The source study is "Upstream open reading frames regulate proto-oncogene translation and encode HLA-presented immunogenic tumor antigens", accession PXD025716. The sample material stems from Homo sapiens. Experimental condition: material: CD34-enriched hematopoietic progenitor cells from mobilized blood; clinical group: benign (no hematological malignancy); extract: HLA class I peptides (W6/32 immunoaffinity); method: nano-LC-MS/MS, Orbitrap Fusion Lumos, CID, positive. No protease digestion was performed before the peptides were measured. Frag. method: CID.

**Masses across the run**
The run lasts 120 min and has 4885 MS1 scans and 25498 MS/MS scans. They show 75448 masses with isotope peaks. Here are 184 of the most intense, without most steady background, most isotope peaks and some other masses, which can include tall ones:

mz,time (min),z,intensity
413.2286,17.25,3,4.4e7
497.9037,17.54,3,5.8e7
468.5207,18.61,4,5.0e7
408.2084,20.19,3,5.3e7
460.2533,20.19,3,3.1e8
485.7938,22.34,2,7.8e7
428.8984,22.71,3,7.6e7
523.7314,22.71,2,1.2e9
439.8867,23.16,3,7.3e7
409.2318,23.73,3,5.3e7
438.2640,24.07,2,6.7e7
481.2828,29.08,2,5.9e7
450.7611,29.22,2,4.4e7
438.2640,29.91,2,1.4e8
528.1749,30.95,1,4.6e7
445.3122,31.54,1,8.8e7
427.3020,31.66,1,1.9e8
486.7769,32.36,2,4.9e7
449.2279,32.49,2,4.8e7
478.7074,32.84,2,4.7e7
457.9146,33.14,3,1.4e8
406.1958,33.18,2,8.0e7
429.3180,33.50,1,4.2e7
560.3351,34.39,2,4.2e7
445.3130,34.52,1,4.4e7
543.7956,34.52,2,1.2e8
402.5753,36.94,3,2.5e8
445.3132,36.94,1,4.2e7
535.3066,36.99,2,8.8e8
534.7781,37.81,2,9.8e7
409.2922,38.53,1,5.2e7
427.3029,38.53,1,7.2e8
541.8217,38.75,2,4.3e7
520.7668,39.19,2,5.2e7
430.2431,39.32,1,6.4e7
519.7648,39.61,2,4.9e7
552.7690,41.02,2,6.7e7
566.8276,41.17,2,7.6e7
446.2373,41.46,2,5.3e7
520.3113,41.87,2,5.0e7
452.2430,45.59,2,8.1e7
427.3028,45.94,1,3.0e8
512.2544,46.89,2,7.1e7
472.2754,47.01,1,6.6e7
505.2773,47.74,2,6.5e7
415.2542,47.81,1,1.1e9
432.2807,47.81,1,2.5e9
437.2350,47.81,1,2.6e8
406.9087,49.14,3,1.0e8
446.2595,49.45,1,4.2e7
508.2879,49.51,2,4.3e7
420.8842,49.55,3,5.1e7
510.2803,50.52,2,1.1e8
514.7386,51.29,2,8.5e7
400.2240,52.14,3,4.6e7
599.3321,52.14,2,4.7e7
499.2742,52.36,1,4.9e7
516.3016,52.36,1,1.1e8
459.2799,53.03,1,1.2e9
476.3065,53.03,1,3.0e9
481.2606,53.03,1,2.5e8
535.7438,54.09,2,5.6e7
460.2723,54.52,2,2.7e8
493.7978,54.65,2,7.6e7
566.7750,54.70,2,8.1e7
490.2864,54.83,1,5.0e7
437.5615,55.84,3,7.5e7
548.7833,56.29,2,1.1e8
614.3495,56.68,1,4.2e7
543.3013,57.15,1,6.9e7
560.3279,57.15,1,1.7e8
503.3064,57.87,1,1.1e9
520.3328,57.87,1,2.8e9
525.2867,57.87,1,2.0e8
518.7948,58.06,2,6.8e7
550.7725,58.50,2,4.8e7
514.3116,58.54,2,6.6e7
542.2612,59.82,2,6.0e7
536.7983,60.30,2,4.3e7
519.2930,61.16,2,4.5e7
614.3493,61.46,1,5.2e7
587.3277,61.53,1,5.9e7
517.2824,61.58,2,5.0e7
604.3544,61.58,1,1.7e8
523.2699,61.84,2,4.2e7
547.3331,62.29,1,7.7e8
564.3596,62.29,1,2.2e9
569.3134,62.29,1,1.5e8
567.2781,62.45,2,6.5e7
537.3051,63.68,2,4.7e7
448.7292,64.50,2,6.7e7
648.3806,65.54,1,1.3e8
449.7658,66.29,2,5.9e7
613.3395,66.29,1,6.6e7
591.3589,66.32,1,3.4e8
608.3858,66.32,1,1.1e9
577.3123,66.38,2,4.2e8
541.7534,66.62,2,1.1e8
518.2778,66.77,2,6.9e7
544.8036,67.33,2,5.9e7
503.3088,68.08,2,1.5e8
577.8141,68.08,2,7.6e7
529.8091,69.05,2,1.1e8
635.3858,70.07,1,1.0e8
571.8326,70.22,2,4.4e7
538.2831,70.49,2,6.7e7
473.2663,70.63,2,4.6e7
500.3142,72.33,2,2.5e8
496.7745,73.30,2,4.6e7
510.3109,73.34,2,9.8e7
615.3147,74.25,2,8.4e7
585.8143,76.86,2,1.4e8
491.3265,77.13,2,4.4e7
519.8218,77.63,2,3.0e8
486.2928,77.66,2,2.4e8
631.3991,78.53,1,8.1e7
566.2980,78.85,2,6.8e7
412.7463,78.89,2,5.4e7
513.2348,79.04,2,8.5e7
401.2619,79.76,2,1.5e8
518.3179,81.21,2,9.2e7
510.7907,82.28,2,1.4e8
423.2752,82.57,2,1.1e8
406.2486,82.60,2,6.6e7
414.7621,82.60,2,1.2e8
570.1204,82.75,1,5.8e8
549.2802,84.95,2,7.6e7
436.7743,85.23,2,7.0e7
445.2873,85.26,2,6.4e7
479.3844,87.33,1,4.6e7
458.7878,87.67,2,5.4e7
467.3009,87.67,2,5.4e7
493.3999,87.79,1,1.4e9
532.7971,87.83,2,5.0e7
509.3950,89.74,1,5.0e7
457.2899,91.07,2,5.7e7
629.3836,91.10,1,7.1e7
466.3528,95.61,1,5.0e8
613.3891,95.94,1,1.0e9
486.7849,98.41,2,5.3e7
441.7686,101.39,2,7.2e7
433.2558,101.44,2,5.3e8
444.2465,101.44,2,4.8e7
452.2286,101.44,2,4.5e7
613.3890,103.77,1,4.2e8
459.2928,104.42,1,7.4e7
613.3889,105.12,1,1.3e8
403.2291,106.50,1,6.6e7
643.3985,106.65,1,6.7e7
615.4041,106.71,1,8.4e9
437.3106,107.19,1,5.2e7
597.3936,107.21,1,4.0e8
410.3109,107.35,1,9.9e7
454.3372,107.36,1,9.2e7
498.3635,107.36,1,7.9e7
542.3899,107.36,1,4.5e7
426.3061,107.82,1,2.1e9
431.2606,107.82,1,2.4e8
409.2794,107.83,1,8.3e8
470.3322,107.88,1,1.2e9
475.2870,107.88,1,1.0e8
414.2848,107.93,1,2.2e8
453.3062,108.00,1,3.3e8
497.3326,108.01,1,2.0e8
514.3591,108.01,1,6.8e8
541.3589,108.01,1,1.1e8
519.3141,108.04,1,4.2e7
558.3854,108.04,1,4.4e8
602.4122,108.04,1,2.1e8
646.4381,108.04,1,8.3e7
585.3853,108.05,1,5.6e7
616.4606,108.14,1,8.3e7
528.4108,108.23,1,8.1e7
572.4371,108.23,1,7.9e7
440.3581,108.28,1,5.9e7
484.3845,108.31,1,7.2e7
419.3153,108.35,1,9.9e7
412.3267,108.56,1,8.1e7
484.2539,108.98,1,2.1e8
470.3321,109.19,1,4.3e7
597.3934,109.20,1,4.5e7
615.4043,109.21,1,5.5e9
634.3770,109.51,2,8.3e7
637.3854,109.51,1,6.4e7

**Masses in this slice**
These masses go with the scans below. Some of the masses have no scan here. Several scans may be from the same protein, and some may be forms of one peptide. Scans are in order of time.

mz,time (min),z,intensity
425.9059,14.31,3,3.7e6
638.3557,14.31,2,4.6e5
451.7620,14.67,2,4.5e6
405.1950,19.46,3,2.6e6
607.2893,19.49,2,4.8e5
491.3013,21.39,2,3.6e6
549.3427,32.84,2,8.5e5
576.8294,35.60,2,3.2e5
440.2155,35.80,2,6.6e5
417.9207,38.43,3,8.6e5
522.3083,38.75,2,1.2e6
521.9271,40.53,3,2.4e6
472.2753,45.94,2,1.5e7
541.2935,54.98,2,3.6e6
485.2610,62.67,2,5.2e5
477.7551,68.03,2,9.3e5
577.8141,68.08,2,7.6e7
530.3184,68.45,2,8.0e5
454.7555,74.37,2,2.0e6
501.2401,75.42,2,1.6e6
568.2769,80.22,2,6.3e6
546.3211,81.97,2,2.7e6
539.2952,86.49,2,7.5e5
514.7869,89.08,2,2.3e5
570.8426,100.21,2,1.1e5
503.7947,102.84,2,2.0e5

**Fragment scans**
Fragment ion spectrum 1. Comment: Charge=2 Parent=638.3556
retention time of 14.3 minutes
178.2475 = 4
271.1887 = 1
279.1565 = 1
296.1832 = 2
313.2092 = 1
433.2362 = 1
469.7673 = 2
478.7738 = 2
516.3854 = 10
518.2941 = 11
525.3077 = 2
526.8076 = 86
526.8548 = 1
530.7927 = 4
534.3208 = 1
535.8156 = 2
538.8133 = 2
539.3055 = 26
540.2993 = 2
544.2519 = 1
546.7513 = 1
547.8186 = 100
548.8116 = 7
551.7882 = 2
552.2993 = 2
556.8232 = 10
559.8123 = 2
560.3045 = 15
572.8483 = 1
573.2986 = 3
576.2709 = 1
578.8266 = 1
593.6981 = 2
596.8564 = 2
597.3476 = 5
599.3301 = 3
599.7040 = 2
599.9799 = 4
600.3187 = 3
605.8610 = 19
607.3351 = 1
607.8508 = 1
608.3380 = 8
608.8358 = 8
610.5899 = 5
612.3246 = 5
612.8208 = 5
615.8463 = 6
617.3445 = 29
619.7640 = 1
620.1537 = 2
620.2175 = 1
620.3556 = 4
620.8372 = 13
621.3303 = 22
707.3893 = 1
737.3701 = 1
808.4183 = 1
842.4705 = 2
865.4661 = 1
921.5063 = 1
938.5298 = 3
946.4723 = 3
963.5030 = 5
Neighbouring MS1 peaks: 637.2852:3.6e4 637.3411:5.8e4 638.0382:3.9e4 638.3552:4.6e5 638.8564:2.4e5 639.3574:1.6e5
Putative peptide: RRQQQQLRY
Confidence: confident
Other possibilities: none
From: SAFB-like transcription modulator (SLTM, Q9NWH9)
Fragment annotation: b2-17 (296.1832), b2 (313.2092), b7(2+) (469.7673), b8-18(2+) (538.8133), b8-17(2+) (539.3055), b8(2+) (547.8186), y8-17(2+) (551.7882), b4-17 (552.2993), y8(2+) (560.3045), y5 (707.3893), b6-17 (808.4183), b7-17 (921.5063), b7 (938.5298), y7-17 (946.4723), y7 (963.5030)

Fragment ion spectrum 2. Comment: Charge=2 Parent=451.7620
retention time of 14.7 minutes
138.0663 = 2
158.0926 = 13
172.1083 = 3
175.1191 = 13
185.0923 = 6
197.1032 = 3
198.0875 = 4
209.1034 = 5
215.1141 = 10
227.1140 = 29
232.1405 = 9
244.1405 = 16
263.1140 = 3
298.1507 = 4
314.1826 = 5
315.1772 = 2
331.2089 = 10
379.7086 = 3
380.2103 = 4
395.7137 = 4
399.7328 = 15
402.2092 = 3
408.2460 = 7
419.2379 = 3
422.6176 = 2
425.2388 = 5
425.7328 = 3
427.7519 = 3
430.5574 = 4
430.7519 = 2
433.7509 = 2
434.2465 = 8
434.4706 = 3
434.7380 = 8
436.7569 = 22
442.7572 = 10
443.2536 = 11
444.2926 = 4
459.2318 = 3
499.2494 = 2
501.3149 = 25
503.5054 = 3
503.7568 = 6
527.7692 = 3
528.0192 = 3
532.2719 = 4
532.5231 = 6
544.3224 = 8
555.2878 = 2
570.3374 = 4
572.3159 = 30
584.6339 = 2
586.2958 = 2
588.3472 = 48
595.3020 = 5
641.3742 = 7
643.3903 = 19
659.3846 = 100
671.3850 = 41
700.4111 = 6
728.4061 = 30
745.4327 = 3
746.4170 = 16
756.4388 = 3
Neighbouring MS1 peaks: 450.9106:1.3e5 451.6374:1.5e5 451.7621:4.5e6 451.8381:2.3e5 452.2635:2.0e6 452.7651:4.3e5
Putative peptide: SRASGLVGR
Confidence: confident
Other possibilities: none
From: SUN domain-containing protein 2 (SUN2, Q9UH99)
Fragment annotation: y1-17 (158.0926), y1 (175.1191), y2-17 (215.1141), b2-17 (227.1140), y2 (232.1405), b2 (244.1405), b3-17 (298.1507), y3-17 (314.1826), b3 (315.1772), y3 (331.2089), y8-17(2+) (399.7328), b4 (402.2092), y8(2+) (408.2460), precursor-18(2+) (442.7572), precursor-17(2+) (443.2536), y4 (444.2926), b5 (459.2318), y5 (501.3149), a6 (544.3224), b6-17 (555.2878), y6-18 (570.3374), b6 (572.3159), y6 (588.3472), y7-18 (641.3742), a7 (643.3903), y7 (659.3846), b7 (671.3850), a8 (700.4111), b8 (728.4061)

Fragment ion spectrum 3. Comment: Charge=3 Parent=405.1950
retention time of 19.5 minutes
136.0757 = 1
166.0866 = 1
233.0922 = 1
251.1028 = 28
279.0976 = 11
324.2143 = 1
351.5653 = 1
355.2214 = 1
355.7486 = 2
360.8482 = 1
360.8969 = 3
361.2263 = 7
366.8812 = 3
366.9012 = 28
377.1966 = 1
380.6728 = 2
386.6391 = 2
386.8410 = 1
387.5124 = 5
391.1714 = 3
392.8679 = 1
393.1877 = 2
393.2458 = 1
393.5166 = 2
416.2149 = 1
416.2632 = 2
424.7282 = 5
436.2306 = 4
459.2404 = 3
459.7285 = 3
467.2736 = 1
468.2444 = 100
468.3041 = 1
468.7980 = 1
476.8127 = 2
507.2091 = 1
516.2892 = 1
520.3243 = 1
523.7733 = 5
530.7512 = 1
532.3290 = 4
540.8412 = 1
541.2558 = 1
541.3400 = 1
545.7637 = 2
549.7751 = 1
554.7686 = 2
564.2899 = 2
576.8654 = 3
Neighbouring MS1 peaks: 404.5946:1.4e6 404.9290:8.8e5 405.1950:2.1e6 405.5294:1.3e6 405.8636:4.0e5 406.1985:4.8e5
Putative peptide: DYSRQQNRF
Confidence: confident
Other possibilities: none
From: SAFB-like transcription modulator (SLTM, Q9NWH9)
Fragment annotation: imm(Y) (136.0757), y1 (166.0866), a2 (251.1028), b2 (279.0976), b6-18(2+) (380.6728), y6-17(2+) (416.2149), y6(2+) (424.7282), y3 (436.2306), y7-18(2+) (459.2404), y7-17(2+) (459.7285), y7(2+) (468.2444), y8(2+) (549.7751), y4 (564.2899)

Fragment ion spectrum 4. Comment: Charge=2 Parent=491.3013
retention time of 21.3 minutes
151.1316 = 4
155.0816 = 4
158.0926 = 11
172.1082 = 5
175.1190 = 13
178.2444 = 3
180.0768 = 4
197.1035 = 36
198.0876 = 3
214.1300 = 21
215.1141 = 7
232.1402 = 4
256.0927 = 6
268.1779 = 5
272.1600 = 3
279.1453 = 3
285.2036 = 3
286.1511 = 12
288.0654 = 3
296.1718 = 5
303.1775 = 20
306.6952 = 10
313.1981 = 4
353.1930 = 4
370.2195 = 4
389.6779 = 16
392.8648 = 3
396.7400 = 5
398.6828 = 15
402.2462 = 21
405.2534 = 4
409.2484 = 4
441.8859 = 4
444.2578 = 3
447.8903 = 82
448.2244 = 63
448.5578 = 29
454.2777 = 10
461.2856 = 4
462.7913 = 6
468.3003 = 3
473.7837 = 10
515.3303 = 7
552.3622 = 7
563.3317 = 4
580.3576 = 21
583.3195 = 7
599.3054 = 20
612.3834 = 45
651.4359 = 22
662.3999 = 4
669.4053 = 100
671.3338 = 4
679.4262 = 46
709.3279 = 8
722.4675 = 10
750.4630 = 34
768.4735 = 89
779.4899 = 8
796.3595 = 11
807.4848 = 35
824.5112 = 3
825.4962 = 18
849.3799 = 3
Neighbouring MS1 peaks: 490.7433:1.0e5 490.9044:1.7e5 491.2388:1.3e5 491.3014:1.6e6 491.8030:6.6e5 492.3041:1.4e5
Putative peptide: GRVGPLVAGR
Confidence: confident
Other possibilities: none
From: Platelet glycoprotein Ib alpha chain (GP1BA, P07359)
Fragment annotation: GP internal (155.0816), y1-17 (158.0926), y1 (175.1190), b2-17 (197.1035), b2 (214.1300), y2-17 (215.1141), y2 (232.1402), a3 (285.2036), y3-17 (286.1511), b3-17 (296.1718), y3 (303.1775), y6(2+) (306.6952), b3 (313.1981), b4-17 (353.1930), b4 (370.2195), y4 (402.2462), y9-17(2+) (454.2777), y9(2+) (462.7913), y5 (515.3303), a6 (552.3622), b6-17 (563.3317), b6 (580.3576), y6 (612.3834), b7-17 (662.3999), y7 (669.4053), b7 (679.4262), a8 (722.4675), b8 (750.4630), y8 (768.4735), a9 (779.4899), b9 (807.4848)

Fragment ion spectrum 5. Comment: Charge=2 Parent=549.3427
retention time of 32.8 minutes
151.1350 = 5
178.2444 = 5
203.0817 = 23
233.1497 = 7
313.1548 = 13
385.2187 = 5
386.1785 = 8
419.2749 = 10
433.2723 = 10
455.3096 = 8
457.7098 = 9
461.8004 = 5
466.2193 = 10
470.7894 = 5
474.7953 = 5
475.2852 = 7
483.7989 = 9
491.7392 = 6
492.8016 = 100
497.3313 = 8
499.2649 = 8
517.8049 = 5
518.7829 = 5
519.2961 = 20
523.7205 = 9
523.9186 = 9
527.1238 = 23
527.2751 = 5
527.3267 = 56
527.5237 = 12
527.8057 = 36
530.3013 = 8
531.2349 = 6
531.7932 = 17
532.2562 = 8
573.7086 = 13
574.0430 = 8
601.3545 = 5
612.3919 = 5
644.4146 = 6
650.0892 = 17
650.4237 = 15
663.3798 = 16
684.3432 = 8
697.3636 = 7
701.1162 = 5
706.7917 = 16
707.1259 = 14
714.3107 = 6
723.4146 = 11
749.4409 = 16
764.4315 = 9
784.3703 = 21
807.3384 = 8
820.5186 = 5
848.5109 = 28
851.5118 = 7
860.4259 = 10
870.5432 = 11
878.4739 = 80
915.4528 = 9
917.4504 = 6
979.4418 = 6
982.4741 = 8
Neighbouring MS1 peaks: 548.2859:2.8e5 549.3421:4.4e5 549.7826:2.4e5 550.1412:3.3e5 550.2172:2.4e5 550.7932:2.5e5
Putative peptide: ARIRPTAVTL
Confidence: probable
Other possibilities: none
From: SUN domain-containing protein 2 (SUN2, Q9UH99)
Fragment annotation: y2 (233.1497), b8(2+) (433.2723), b9-18(2+) (474.7953), b9-17(2+) (475.2852), b9(2+) (483.7989), b4 (497.3313), y6 (601.3545), b7-17 (749.4409), b8-17 (848.5109), y8 (870.5432)

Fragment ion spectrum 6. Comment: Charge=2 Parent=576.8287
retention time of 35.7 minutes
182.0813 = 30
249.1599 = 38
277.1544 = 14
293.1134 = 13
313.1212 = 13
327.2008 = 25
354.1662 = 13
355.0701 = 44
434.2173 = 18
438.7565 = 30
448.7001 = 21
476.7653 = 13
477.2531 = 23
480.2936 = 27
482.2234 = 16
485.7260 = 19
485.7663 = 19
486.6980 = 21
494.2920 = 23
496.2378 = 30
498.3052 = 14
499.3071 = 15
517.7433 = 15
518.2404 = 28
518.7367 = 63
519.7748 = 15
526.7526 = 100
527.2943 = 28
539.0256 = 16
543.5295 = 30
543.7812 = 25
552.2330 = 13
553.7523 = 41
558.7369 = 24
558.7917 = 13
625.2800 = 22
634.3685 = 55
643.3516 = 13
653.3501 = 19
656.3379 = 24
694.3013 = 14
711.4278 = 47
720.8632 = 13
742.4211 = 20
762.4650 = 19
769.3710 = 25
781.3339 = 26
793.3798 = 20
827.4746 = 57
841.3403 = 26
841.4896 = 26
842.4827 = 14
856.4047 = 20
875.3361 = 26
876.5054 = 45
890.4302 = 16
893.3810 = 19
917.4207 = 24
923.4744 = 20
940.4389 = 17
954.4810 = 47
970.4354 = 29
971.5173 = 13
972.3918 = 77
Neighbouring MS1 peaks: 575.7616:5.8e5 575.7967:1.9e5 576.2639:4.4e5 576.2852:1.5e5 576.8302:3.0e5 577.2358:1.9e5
Putative peptide: YLNKARQLF
Confidence: probable
Other possibilities: none
From: NEDD8 ultimate buster 1 (NUB1, Q9Y5A7)
Fragment annotation: a2 (249.1599), b2 (277.1544), y7(2+) (438.7565), b8(2+) (494.2920), y5 (634.3685), y6 (762.4650), y7 (876.5054)

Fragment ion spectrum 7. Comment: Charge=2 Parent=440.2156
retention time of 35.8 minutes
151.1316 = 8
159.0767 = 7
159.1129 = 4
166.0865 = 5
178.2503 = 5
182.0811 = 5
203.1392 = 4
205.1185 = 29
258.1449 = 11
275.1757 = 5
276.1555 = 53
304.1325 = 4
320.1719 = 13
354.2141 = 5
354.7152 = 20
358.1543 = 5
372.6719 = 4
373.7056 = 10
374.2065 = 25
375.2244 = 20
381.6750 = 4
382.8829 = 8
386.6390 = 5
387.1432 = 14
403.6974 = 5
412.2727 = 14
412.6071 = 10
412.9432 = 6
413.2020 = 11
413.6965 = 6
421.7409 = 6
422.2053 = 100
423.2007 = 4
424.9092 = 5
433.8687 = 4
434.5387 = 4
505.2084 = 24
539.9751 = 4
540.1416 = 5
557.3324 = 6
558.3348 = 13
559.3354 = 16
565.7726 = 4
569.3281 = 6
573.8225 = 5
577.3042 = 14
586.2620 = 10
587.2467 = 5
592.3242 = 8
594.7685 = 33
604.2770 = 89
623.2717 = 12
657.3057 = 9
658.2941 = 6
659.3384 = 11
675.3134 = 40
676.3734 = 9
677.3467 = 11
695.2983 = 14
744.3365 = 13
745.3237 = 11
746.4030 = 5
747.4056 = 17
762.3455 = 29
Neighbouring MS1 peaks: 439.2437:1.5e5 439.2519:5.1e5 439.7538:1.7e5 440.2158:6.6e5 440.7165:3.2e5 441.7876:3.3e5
Putative peptide: AMTSNVASV
Confidence: confident
Other possibilities: none
From: Platelet glycoprotein Ib alpha chain (GP1BA, P07359)
Fragment annotation: AS internal (159.0767), y2 (205.1185), y3-18 (258.1449), y3 (276.1555), b3 (304.1325), y4 (375.2244), b5 (505.2084), b6-18 (586.2620), b6-17 (587.2467), b6 (604.2770), b7-18 (657.3057), y7-18 (659.3384), b7 (675.3134), y7 (677.3467), b8-18 (744.3365), b8-17 (745.3237), b8 (762.3455)

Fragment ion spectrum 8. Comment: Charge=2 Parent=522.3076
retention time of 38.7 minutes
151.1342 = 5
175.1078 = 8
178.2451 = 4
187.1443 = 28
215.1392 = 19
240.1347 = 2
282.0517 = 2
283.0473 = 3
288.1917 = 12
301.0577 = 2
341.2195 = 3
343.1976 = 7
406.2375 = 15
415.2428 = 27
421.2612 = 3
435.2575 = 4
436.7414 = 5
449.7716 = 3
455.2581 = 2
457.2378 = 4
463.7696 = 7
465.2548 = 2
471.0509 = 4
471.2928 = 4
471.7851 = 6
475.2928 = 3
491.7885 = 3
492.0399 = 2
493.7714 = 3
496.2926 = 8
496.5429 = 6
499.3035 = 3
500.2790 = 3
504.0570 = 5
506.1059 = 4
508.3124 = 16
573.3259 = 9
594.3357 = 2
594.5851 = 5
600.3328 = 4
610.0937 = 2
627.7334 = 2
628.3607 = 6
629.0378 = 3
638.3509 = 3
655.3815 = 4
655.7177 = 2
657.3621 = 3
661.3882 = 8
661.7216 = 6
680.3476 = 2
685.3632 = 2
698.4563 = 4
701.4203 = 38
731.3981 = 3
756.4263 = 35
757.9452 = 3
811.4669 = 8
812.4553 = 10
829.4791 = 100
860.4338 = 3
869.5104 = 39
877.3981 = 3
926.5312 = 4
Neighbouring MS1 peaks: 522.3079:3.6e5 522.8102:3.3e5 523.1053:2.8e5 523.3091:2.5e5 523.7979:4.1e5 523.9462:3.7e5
Putative peptide: TLQKEGVIGV
Confidence: confident
Other possibilities: none
From: SUN domain-containing protein 2 (SUN2, Q9UH99)
Fragment annotation: y2 (175.1078), a2 (187.1443), b2 (215.1392), y3 (288.1917), b3 (343.1976), y8-18(2+) (406.2375), y8(2+) (415.2428), b8(2+) (435.2575), b9-17(2+) (455.2581), b9(2+) (463.7696), b4 (471.2928), y9(2+) (471.7851), y6 (573.3259), b5 (600.3328), b6 (657.3621), y7 (701.4203), b7 (756.4263), y8-18 (811.4669), y8-17 (812.4553), y8 (829.4791), b8 (869.5104), b9 (926.5312)

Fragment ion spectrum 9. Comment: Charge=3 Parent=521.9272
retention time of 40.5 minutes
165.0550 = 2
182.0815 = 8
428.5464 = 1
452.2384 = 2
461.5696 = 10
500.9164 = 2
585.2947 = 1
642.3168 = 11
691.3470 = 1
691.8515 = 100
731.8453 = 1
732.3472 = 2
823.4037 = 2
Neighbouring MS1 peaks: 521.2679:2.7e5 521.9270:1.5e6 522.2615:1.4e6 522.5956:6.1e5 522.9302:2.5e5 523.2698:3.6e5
Putative peptide: RRWLQDNAENVY
Confidence: probable
Other possibilities: none
From: Platelet glycoprotein Ib alpha chain (GP1BA, P07359)
Fragment annotation: y1 (182.0815), b9(2+) (585.2947), b10(2+) (642.3168), b11(2+) (691.8515)

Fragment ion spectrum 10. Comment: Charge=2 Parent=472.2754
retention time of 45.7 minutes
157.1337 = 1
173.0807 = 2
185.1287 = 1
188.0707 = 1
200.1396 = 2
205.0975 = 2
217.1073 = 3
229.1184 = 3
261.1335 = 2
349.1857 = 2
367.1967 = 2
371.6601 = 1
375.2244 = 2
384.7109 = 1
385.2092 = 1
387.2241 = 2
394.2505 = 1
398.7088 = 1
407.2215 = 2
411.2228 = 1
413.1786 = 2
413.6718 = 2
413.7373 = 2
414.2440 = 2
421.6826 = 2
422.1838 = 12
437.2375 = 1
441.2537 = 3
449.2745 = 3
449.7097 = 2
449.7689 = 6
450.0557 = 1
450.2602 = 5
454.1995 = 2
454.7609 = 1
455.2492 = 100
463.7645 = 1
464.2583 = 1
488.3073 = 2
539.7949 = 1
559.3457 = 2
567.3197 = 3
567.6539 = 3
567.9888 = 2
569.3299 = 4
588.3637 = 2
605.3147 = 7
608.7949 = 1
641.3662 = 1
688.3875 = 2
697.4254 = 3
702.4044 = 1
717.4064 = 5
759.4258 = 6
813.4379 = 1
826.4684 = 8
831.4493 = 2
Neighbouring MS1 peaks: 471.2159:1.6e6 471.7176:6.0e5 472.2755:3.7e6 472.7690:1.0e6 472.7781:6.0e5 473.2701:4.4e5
Putative peptide: ALAEALKEV
Confidence: confident
Other possibilities: none
From: Protein SHQ1 homolog (SHQ1, Q6PI26)
Fragment annotation: a2 (157.1337), b2 (185.1287), y2-18 (229.1184), b4-18 (367.1967), y3 (375.2244), b4 (385.2092), b8(2+) (413.7373), precursor-17(2+) (463.7645), y4 (488.3073), y5 (559.3457), b6 (569.3299), y6 (688.3875), b7 (697.4254), y7 (759.4258), b8 (826.4684)

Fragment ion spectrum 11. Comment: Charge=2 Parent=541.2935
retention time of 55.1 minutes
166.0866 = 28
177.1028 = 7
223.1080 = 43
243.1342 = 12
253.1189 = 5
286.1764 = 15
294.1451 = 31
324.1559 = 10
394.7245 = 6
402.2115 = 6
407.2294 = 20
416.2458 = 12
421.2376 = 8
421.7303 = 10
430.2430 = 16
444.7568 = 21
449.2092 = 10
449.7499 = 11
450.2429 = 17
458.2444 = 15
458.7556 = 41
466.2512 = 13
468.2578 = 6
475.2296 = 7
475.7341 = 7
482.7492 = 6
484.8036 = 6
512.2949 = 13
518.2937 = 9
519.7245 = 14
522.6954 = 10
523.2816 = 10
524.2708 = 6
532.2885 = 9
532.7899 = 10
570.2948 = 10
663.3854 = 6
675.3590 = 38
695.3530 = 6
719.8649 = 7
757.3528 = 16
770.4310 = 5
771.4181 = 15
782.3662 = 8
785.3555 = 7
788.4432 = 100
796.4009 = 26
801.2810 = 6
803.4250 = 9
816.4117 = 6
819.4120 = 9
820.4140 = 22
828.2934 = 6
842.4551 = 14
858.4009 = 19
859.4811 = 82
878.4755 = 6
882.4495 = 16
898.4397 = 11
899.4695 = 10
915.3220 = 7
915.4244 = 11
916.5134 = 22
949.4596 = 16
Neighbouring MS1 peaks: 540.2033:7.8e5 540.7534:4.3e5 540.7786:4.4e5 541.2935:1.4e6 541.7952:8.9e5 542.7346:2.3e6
Putative peptide: QRNLYIAGF
Confidence: confident
Other possibilities: none
From: B-cell receptor-associated protein 31 (BCAP31, P51572)
Fragment annotation: y1 (166.0866), y2 (223.1080), y3 (294.1451), b6(2+) (394.7245), y4 (407.2294), b7-18(2+) (421.2376), b7-17(2+) (421.7303), b7(2+) (430.2430), b8-18(2+) (449.7499), b8-17(2+) (450.2429), b8(2+) (458.7556), b4 (512.2949), precursor-18(2+) (532.2885), precursor-18(2+) isotope (532.7899), y5 (570.2948), b5 (675.3590), b6-18 (770.4310), b6-17 (771.4181), b6 (788.4432), b7-17 (842.4551), b7 (859.4811), b8-17 (899.4695)

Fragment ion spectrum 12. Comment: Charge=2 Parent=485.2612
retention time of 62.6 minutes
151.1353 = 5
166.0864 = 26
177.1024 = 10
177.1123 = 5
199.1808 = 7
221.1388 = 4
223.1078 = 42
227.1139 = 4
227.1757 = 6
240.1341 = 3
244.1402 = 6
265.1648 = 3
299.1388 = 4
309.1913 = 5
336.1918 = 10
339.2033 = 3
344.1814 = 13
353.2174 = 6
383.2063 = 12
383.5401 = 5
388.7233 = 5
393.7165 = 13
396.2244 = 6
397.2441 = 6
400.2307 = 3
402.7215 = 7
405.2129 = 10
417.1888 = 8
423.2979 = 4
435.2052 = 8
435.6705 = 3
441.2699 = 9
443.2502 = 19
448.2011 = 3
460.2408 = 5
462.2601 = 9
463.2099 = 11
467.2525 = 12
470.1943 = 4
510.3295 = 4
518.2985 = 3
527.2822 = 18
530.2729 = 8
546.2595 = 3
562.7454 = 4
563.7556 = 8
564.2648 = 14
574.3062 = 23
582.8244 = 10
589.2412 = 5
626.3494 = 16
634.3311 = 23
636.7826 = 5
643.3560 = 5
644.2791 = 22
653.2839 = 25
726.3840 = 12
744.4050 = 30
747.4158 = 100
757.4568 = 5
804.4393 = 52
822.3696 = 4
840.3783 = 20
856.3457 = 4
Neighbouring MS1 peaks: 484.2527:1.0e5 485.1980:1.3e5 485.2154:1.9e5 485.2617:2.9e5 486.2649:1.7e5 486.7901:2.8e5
Putative peptide: SRVGSFLGF
Confidence: confident
Other possibilities: none
From: Guanine nucleotide exchange factor subunit RIC1 (RIC1, Q4ADV7)
Fragment annotation: y1 (166.0864), y2 (223.1078), b2-17 (227.1139), b2 (244.1402), y3 (336.1918), b4-17 (383.2063), b8-18(2+) (393.7165), b4 (400.2307), b8(2+) (402.7215), GSFL internal (405.2129), b6 (634.3311), y7 (726.3840), b7 (747.4158), b8 (804.4393)
Probably mixed in: GQIEVVPEV, 2+, precursor 485.27. Ions: y3 (344.1814), y4 (443.2502), b5 (527.2822), b6 (626.3494)

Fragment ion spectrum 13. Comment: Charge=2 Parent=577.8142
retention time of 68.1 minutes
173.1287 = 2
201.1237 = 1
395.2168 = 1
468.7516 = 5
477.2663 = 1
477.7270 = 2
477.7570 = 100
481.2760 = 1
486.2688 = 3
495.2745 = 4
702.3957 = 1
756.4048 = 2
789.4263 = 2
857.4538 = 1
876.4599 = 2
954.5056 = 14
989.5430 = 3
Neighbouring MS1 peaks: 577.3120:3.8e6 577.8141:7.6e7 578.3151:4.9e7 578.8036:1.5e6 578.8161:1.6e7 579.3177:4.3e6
Putative peptide: SLPTFRSSLF
Confidence: confident
Other possibilities: none
From: Platelet glycoprotein Ib alpha chain (GP1BA, P07359)
Fragment annotation: a2 (173.1287), b2 (201.1237), b7(2+) (395.2168), y8-18(2+) (468.7516), y8(2+) (477.7570), b9-18(2+) (486.2688), b9(2+) (495.2745), b6 (702.3957), y6 (756.4048), b7 (789.4263), y7 (857.4538), b8 (876.4599), y8 (954.5056), b9 (989.5430)

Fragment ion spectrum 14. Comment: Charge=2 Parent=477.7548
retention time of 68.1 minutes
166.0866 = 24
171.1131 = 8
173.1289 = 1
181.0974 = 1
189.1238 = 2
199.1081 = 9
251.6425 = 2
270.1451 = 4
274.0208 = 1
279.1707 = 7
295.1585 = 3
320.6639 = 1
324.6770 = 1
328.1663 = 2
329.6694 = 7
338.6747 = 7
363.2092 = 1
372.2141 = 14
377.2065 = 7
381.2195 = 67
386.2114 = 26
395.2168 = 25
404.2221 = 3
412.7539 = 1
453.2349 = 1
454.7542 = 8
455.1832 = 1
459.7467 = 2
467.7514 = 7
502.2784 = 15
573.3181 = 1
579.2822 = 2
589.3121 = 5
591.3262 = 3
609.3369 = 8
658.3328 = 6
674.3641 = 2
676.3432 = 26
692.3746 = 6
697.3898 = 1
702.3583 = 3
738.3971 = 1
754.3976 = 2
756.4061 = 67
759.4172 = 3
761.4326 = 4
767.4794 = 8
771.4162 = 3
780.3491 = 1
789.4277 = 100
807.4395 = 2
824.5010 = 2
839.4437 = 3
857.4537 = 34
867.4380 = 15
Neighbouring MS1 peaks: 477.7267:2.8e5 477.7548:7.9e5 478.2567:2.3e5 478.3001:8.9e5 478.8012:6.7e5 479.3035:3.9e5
Compared with scan 13, the neutral mass is about 200.12 Da lighter. The peaks in common include that scan's y6 and y7. Moved by the same mass, divided by the ion's charge: that scan's b6 to 502.2784 (b4 here), b7 to 589.3121 (b5 here), b7(2+) to 295.1585 (b5(2+) here), b8 to 676.3432 (b6 here), b9 to 789.4277 (b7 here).
Putative peptide: PTFRSSLF
Confidence: confident
Other possibilities: none
From: Platelet glycoprotein Ib alpha chain (GP1BA, P07359)
Fragment annotation: y1 (166.0866), a2 (171.1131), b2-18 (181.0974), b2 (199.1081), b4(2+) (251.6425), y2 (279.1707), b5(2+) (295.1585), b3-18 (328.1663), b6-18(2+) (329.6694), b6(2+) (338.6747), b7-18(2+) (386.2114), b7(2+) (395.2168), y4 (453.2349), b4 (502.2784), b5 (589.3121), y5-18 (591.3262), y5 (609.3369), b6-18 (658.3328), b6 (676.3432), y6-18 (738.3971), y6 (756.4061), a7 (761.4326), b7-18 (771.4162), b7 (789.4277), y7-18 (839.4437), y7 (857.4537)

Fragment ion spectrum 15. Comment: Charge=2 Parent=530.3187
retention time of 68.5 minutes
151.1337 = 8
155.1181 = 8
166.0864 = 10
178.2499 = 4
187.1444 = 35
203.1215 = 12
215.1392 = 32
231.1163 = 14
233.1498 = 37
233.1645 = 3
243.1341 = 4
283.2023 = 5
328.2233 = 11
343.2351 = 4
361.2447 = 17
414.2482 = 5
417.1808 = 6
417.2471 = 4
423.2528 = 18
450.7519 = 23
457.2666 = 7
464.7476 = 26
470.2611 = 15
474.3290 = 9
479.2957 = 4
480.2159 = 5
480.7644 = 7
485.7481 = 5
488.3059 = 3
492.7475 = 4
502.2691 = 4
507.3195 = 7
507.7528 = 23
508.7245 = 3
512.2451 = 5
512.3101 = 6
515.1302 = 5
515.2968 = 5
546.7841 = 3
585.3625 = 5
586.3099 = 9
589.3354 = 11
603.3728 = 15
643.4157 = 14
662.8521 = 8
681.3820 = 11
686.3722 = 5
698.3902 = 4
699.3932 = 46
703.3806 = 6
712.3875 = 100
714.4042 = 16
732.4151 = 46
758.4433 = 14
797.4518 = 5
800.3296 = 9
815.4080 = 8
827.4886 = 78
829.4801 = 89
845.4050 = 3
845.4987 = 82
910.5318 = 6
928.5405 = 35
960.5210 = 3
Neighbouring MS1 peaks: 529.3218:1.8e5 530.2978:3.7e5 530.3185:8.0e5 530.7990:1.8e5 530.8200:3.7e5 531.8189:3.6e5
Putative peptide: TLIEELKTL
Confidence: confident
Other possibilities: none
From: Cyclic AMP-dependent transcription factor ATF-1 (ATF1, P18846)
Fragment annotation: a2 (187.1444), b2 (215.1392), y2 (233.1498), IE internal (243.1341), b3 (328.2233), y3-18 (343.2351), y3 (361.2447), b7(2+) (414.2482), y7(2+) (423.2528), b4 (457.2666), y4 (474.3290), y5-18 (585.3625), b5 (586.3099), y5 (603.3728), b6-18 (681.3820), b6 (699.3932), y6-18 (714.4042), y6 (732.4151), b7 (827.4886), y7 (845.4987), b8-18 (910.5318), b8 (928.5405)

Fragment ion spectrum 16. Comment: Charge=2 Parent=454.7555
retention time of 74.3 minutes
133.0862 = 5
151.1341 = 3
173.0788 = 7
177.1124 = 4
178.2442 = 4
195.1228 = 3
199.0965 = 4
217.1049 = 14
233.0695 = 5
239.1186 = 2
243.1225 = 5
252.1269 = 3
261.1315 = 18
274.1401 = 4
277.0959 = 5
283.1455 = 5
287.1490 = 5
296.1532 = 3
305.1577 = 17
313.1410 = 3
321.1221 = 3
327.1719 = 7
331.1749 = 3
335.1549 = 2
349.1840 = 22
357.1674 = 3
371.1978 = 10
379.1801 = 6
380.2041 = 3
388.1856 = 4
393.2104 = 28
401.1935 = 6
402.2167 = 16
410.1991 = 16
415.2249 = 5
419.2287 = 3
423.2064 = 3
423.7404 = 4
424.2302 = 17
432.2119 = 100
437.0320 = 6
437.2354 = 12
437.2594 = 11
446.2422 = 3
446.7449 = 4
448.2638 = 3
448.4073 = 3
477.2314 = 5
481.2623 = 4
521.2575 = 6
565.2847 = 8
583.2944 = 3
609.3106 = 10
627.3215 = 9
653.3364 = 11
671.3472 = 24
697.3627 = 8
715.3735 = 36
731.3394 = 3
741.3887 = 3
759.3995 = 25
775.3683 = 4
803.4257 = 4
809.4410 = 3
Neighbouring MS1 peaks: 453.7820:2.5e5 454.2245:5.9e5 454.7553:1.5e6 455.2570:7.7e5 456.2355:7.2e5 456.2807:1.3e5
Putative peptide: no peptide assigned

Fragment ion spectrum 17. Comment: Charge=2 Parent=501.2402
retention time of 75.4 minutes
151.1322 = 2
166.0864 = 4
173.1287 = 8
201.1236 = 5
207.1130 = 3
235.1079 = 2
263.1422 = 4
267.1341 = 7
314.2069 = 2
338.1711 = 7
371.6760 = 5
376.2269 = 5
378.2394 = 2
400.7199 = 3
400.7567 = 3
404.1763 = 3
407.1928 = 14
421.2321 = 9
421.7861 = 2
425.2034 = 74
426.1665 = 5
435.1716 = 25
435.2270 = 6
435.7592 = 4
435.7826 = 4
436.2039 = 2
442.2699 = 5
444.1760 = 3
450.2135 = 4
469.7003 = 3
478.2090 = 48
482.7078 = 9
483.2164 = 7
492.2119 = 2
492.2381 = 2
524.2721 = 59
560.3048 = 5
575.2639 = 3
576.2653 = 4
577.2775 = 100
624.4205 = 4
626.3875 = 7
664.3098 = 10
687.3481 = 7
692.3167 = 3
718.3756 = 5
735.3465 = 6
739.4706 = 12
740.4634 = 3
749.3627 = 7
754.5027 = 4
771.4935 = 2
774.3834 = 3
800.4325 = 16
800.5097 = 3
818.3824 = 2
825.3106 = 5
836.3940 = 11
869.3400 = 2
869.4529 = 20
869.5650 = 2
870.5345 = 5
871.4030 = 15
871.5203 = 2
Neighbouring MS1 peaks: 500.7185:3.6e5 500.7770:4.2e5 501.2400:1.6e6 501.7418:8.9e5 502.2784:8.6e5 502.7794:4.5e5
Putative peptide: AYGWVSATF
Confidence: confident
Other possibilities: none
From: Hippocampus abundant transcript-like protein 1 (MFSD14B, Q5SR56)
Fragment annotation: y1 (166.0864), a2 (207.1130), b2 (235.1079), y2 (267.1341), y3 (338.1711), y4-18 (407.1928), y4 (425.2034), a4 (450.2135), b4 (478.2090), precursor-18(2+) (492.2381), y5 (524.2721), b5 (577.2775), b6 (664.3098), b7 (735.3465), y7-18 (749.3627), b8-18 (818.3824), b8 (836.3940)
Probably mixed in: SLLDGHFVL, 2+, precursor 500.78. Ions: b2 (201.1236), b3 (314.2069), y3 (378.2394), y6 (687.3481), y7 (800.4325), b8 (869.4529)

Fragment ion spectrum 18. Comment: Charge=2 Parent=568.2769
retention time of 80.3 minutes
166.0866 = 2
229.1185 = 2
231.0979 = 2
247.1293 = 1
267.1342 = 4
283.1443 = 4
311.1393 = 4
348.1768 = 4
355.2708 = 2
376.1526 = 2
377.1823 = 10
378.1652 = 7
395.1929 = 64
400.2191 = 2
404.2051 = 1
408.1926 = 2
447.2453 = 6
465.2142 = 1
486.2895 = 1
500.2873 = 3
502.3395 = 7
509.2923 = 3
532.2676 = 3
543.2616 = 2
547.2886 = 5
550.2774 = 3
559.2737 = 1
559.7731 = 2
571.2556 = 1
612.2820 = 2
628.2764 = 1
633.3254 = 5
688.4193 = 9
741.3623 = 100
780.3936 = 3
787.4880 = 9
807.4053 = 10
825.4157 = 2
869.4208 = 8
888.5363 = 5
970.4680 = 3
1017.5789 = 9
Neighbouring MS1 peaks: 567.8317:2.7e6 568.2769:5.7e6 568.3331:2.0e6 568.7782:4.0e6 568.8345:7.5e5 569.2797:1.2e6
Putative peptide: FYPYGLQTF
Confidence: confident
Other possibilities: none
From: SUN domain-containing protein 2 (SUN2, Q9UH99)
Fragment annotation: y1 (166.0866), y2 (267.1342), a2 (283.1443), b2 (311.1393), y3-18 (377.1823), y3-17 (378.1652), y3 (395.1929), GLQT internal (400.2191), b3 (408.1926), a4 (543.2616), y5-18 (547.2886), precursor-18(2+) (559.2737), precursor-18(2+) isotope (559.7731), b4 (571.2556), b5 (628.2764), b6 (741.3623), y7-18 (807.4053), y7 (825.4157), b7 (869.4208), b8 (970.4680)

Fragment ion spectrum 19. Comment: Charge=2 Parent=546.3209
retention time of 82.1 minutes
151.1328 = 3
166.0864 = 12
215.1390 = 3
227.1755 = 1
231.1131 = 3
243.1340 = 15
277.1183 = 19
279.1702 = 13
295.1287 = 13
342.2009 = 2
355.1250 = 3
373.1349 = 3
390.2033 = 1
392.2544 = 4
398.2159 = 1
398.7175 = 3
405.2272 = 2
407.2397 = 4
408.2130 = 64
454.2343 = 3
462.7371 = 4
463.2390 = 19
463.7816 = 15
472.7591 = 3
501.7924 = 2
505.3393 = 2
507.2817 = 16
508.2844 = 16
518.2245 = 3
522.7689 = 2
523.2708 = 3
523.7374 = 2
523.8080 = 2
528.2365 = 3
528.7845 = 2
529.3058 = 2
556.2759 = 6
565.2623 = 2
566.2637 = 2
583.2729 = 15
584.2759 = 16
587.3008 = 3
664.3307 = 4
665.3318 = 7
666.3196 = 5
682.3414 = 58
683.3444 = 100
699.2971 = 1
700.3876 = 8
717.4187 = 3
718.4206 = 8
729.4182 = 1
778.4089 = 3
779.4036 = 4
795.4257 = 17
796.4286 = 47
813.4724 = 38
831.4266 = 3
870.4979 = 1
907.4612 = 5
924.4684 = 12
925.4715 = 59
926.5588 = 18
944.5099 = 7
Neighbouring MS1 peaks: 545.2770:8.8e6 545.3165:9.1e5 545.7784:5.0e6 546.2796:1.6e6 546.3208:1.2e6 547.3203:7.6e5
Putative peptide: ELTDKLLIF
Confidence: unlikely
Other possibilities: MRELGLLIF (unlikely); MGRKNLLIF (unlikely); MRDAIILIF (unlikely)
Another sequence also explains some of the peaks.
From: Vesicle transport protein SEC20 (BNIP1, Q12981), if the peptide is right
Fragment annotation, taking the likeliest candidate: y1 (166.0864), a2 (215.1390), b2 (243.1340), y2 (279.1702), y3 (392.2544), b7(2+) (407.2397), b8(2+) (463.7816), y4 (505.3393), b5 (587.3008), b6 (700.3876), b7 (813.4724), b8 (926.5588)
Probably mixed in: EENPIVLEF, 2+, precursor 545.28. Ions: y2 (295.1287), b3 (373.1349), y3 (408.2130), y4 (507.2817), b5 (583.2729), b6 (682.3414), y6 (717.4187), b7 (795.4257), b8 (924.4684)

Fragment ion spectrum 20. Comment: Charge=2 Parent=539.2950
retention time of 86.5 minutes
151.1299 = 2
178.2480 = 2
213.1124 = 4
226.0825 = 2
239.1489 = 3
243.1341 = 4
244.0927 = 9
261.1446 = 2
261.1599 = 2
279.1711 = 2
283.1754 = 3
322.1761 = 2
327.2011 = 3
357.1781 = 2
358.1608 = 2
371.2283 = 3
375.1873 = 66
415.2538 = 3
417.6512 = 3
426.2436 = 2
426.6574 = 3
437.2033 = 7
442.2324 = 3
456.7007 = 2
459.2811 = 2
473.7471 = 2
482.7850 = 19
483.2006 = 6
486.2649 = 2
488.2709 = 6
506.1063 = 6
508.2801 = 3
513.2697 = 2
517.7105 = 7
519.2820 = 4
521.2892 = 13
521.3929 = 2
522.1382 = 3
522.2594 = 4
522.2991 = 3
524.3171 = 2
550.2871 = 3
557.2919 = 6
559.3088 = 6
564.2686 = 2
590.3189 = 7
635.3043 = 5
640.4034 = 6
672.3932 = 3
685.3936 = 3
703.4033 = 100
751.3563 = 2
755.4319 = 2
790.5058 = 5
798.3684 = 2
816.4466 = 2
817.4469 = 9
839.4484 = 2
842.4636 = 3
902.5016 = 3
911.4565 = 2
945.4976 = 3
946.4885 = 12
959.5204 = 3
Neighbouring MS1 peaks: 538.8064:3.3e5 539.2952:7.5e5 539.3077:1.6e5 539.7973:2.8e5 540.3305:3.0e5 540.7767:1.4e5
Putative peptide: EYILALNEL
Confidence: confident
Other possibilities: none
From: C-Maf-inducing protein (CMIP, Q8IY22)
Fragment annotation: NE-18 internal (226.0825), y2-18 (243.1341), NE internal (244.0927), y2 (261.1446), y3-18 (357.1781), y3-17 (358.1608), y3 (375.1873), y4 (488.2709), b4 (519.2820), y5 (559.3088), b5 (590.3189), y6 (672.3932), b6-18 (685.3936), b6 (703.4033), b7 (817.4469), b8 (946.4885)

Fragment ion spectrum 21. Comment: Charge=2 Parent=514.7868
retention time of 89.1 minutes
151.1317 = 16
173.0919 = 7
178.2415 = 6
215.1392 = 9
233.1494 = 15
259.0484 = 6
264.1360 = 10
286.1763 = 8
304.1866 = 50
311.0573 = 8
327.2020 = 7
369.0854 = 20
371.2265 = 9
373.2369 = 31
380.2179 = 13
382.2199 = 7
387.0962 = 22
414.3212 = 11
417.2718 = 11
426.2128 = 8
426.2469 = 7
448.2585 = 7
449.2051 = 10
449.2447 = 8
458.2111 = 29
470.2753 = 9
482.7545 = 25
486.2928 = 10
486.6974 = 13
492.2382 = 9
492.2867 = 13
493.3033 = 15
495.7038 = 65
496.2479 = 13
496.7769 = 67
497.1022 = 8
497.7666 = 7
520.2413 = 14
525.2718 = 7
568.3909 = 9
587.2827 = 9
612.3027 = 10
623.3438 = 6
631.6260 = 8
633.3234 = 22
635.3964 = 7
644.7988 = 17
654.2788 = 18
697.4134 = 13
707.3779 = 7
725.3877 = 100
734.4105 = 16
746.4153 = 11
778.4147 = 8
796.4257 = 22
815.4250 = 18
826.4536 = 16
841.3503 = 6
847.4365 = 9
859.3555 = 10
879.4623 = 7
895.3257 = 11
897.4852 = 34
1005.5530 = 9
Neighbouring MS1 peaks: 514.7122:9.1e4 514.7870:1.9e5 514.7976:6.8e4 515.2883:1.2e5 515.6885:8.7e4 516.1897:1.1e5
Putative peptide: LYTFSLATL
Confidence: confident
Other possibilities: none
From: Platelet glycoprotein Ib alpha chain (GP1BA, P07359)
Fragment annotation: y2-18 (215.1392), y2 (233.1494), y3-18 (286.1763), y3 (304.1866), y4 (417.2718), y5-18 (486.2928), b4 (525.2718), b5 (612.3027), b6-18 (707.3779), b6 (725.3877), y7-18 (734.4105), b7-18 (778.4147), b7 (796.4257), b8-18 (879.4623)

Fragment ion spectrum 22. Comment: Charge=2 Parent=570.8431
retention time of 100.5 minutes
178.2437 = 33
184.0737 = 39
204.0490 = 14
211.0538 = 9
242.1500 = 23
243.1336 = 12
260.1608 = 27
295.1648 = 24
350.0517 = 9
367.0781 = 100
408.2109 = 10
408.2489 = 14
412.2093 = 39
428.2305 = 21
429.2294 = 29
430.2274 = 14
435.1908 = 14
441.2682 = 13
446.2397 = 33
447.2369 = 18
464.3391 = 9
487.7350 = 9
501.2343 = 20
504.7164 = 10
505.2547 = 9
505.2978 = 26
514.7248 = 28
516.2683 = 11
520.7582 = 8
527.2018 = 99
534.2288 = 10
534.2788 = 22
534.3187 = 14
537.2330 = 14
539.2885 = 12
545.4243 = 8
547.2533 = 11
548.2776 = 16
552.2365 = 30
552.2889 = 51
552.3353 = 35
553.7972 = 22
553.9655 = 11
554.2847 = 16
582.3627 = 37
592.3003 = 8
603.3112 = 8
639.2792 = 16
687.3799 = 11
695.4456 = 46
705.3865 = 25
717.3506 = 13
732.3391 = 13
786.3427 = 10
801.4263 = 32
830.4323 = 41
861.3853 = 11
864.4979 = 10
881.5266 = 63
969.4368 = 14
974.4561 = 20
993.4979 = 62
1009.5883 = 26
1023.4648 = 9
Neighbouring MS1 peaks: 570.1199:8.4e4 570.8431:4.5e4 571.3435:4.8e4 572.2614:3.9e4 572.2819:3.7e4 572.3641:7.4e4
Putative peptide: LLINQLWQL
Confidence: confident
Other possibilities: none
From: Ribosome biogenesis regulatory protein homolog (RRS1, Q15050)
Fragment annotation: y2-18 (242.1500), y2-17 (243.1336), y2 (260.1608), y3-18 (428.2305), y3 (446.2397), b5 (582.3627), y5 (687.3799), b6 (695.4456), y6 (801.4263), b7-17 (864.4979), b7 (881.5266), b8 (1009.5883)

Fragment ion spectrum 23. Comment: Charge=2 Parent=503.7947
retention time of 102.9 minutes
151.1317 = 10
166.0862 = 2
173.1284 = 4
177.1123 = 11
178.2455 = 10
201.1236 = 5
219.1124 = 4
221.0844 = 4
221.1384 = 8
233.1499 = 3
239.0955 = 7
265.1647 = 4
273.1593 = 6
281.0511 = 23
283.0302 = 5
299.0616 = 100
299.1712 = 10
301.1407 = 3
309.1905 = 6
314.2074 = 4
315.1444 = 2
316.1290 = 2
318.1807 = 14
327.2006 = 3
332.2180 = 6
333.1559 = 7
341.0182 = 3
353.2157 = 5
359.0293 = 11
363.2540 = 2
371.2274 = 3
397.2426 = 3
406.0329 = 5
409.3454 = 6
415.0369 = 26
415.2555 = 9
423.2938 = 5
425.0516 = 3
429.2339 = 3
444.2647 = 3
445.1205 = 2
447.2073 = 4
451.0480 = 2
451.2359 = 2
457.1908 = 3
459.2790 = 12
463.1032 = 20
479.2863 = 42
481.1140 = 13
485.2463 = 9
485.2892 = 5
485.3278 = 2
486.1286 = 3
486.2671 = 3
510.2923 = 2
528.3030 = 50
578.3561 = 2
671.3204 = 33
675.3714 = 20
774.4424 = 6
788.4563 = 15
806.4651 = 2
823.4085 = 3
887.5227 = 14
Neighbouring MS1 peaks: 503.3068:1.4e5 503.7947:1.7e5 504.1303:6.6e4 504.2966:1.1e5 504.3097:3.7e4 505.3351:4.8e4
Putative peptide: SLLDVFVLT
Confidence: confident
Other possibilities: none
From: SUN domain-containing protein 2 (SUN2, Q9UH99)
Fragment annotation: a2 (173.1284), b2 (201.1236), y2 (233.1499), b3 (314.2074), y3 (332.2180), b4 (429.2339), y4 (479.2863), b5-18 (510.2923), b5 (528.3030), y5 (578.3561), b6 (675.3714), b7 (774.4424), y7-18 (788.4563), y7 (806.4651), b8 (887.5227)

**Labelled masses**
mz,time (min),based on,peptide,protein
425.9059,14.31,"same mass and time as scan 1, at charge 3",RRQQQQLRY,SLTM
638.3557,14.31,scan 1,RRQQQQLRY,SLTM
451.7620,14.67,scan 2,SRASGLVGR,SUN2
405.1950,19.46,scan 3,DYSRQQNRF,SLTM
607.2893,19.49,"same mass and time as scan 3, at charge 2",DYSRQQNRF,SLTM
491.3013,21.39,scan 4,GRVGPLVAGR,GP1BA
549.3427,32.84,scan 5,ARIRPTAVTL,SUN2
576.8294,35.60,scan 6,YLNKARQLF,NUB1
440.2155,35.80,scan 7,AMTSNVASV,GP1BA
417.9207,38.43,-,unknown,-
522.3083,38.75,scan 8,TLQKEGVIGV,SUN2
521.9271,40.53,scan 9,RRWLQDNAENVY,GP1BA
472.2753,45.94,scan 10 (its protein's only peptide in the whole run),ALAEALKEV,SHQ1 (rests on one peptide)
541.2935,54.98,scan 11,QRNLYIAGF,BCAP31
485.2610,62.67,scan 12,SRVGSFLGF,RIC1
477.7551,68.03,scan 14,PTFRSSLF,GP1BA
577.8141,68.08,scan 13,SLPTFRSSLF,GP1BA
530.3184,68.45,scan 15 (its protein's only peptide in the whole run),TLIEELKTL,ATF1 (rests on one peptide)
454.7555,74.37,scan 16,unknown,-
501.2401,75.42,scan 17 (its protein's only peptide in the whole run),AYGWVSATF,MFSD14B (rests on one peptide)
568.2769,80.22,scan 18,FYPYGLQTF,SUN2
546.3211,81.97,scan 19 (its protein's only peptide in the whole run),ELTDKLLIF (only a guess),"BNIP1, if the peptide is right (rests on one peptide)"
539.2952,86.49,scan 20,EYILALNEL,CMIP
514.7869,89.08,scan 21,LYTFSLATL,GP1BA
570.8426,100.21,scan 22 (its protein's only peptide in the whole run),LLINQLWQL,RRS1 (rests on one peptide)
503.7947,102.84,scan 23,SLLDVFVLT,SUN2

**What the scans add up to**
- Scans 1 and 3: 2 peptides of SAFB-like transcription modulator (SLTM, Q9NWH9). These scans cover residues 710-718 and 760-768 of its 1034 residues.
- Scans 2, 5, 8, 18 and 23: 5 peptides of SUN domain-containing protein 2 (SUN2, Q9UH99). These scans cover residues 113-121, 196-204, 233-241, 514-523 and 617-626 of its 717 residues.
- Scans 4, 7, 9, 13, 14 and 21: 6 peptides of Platelet glycoprotein Ib alpha chain (GP1BA, P07359). These scans cover residues 59-67, 233-244, 254-262, 601-610 and 617-626 of its 652 residues.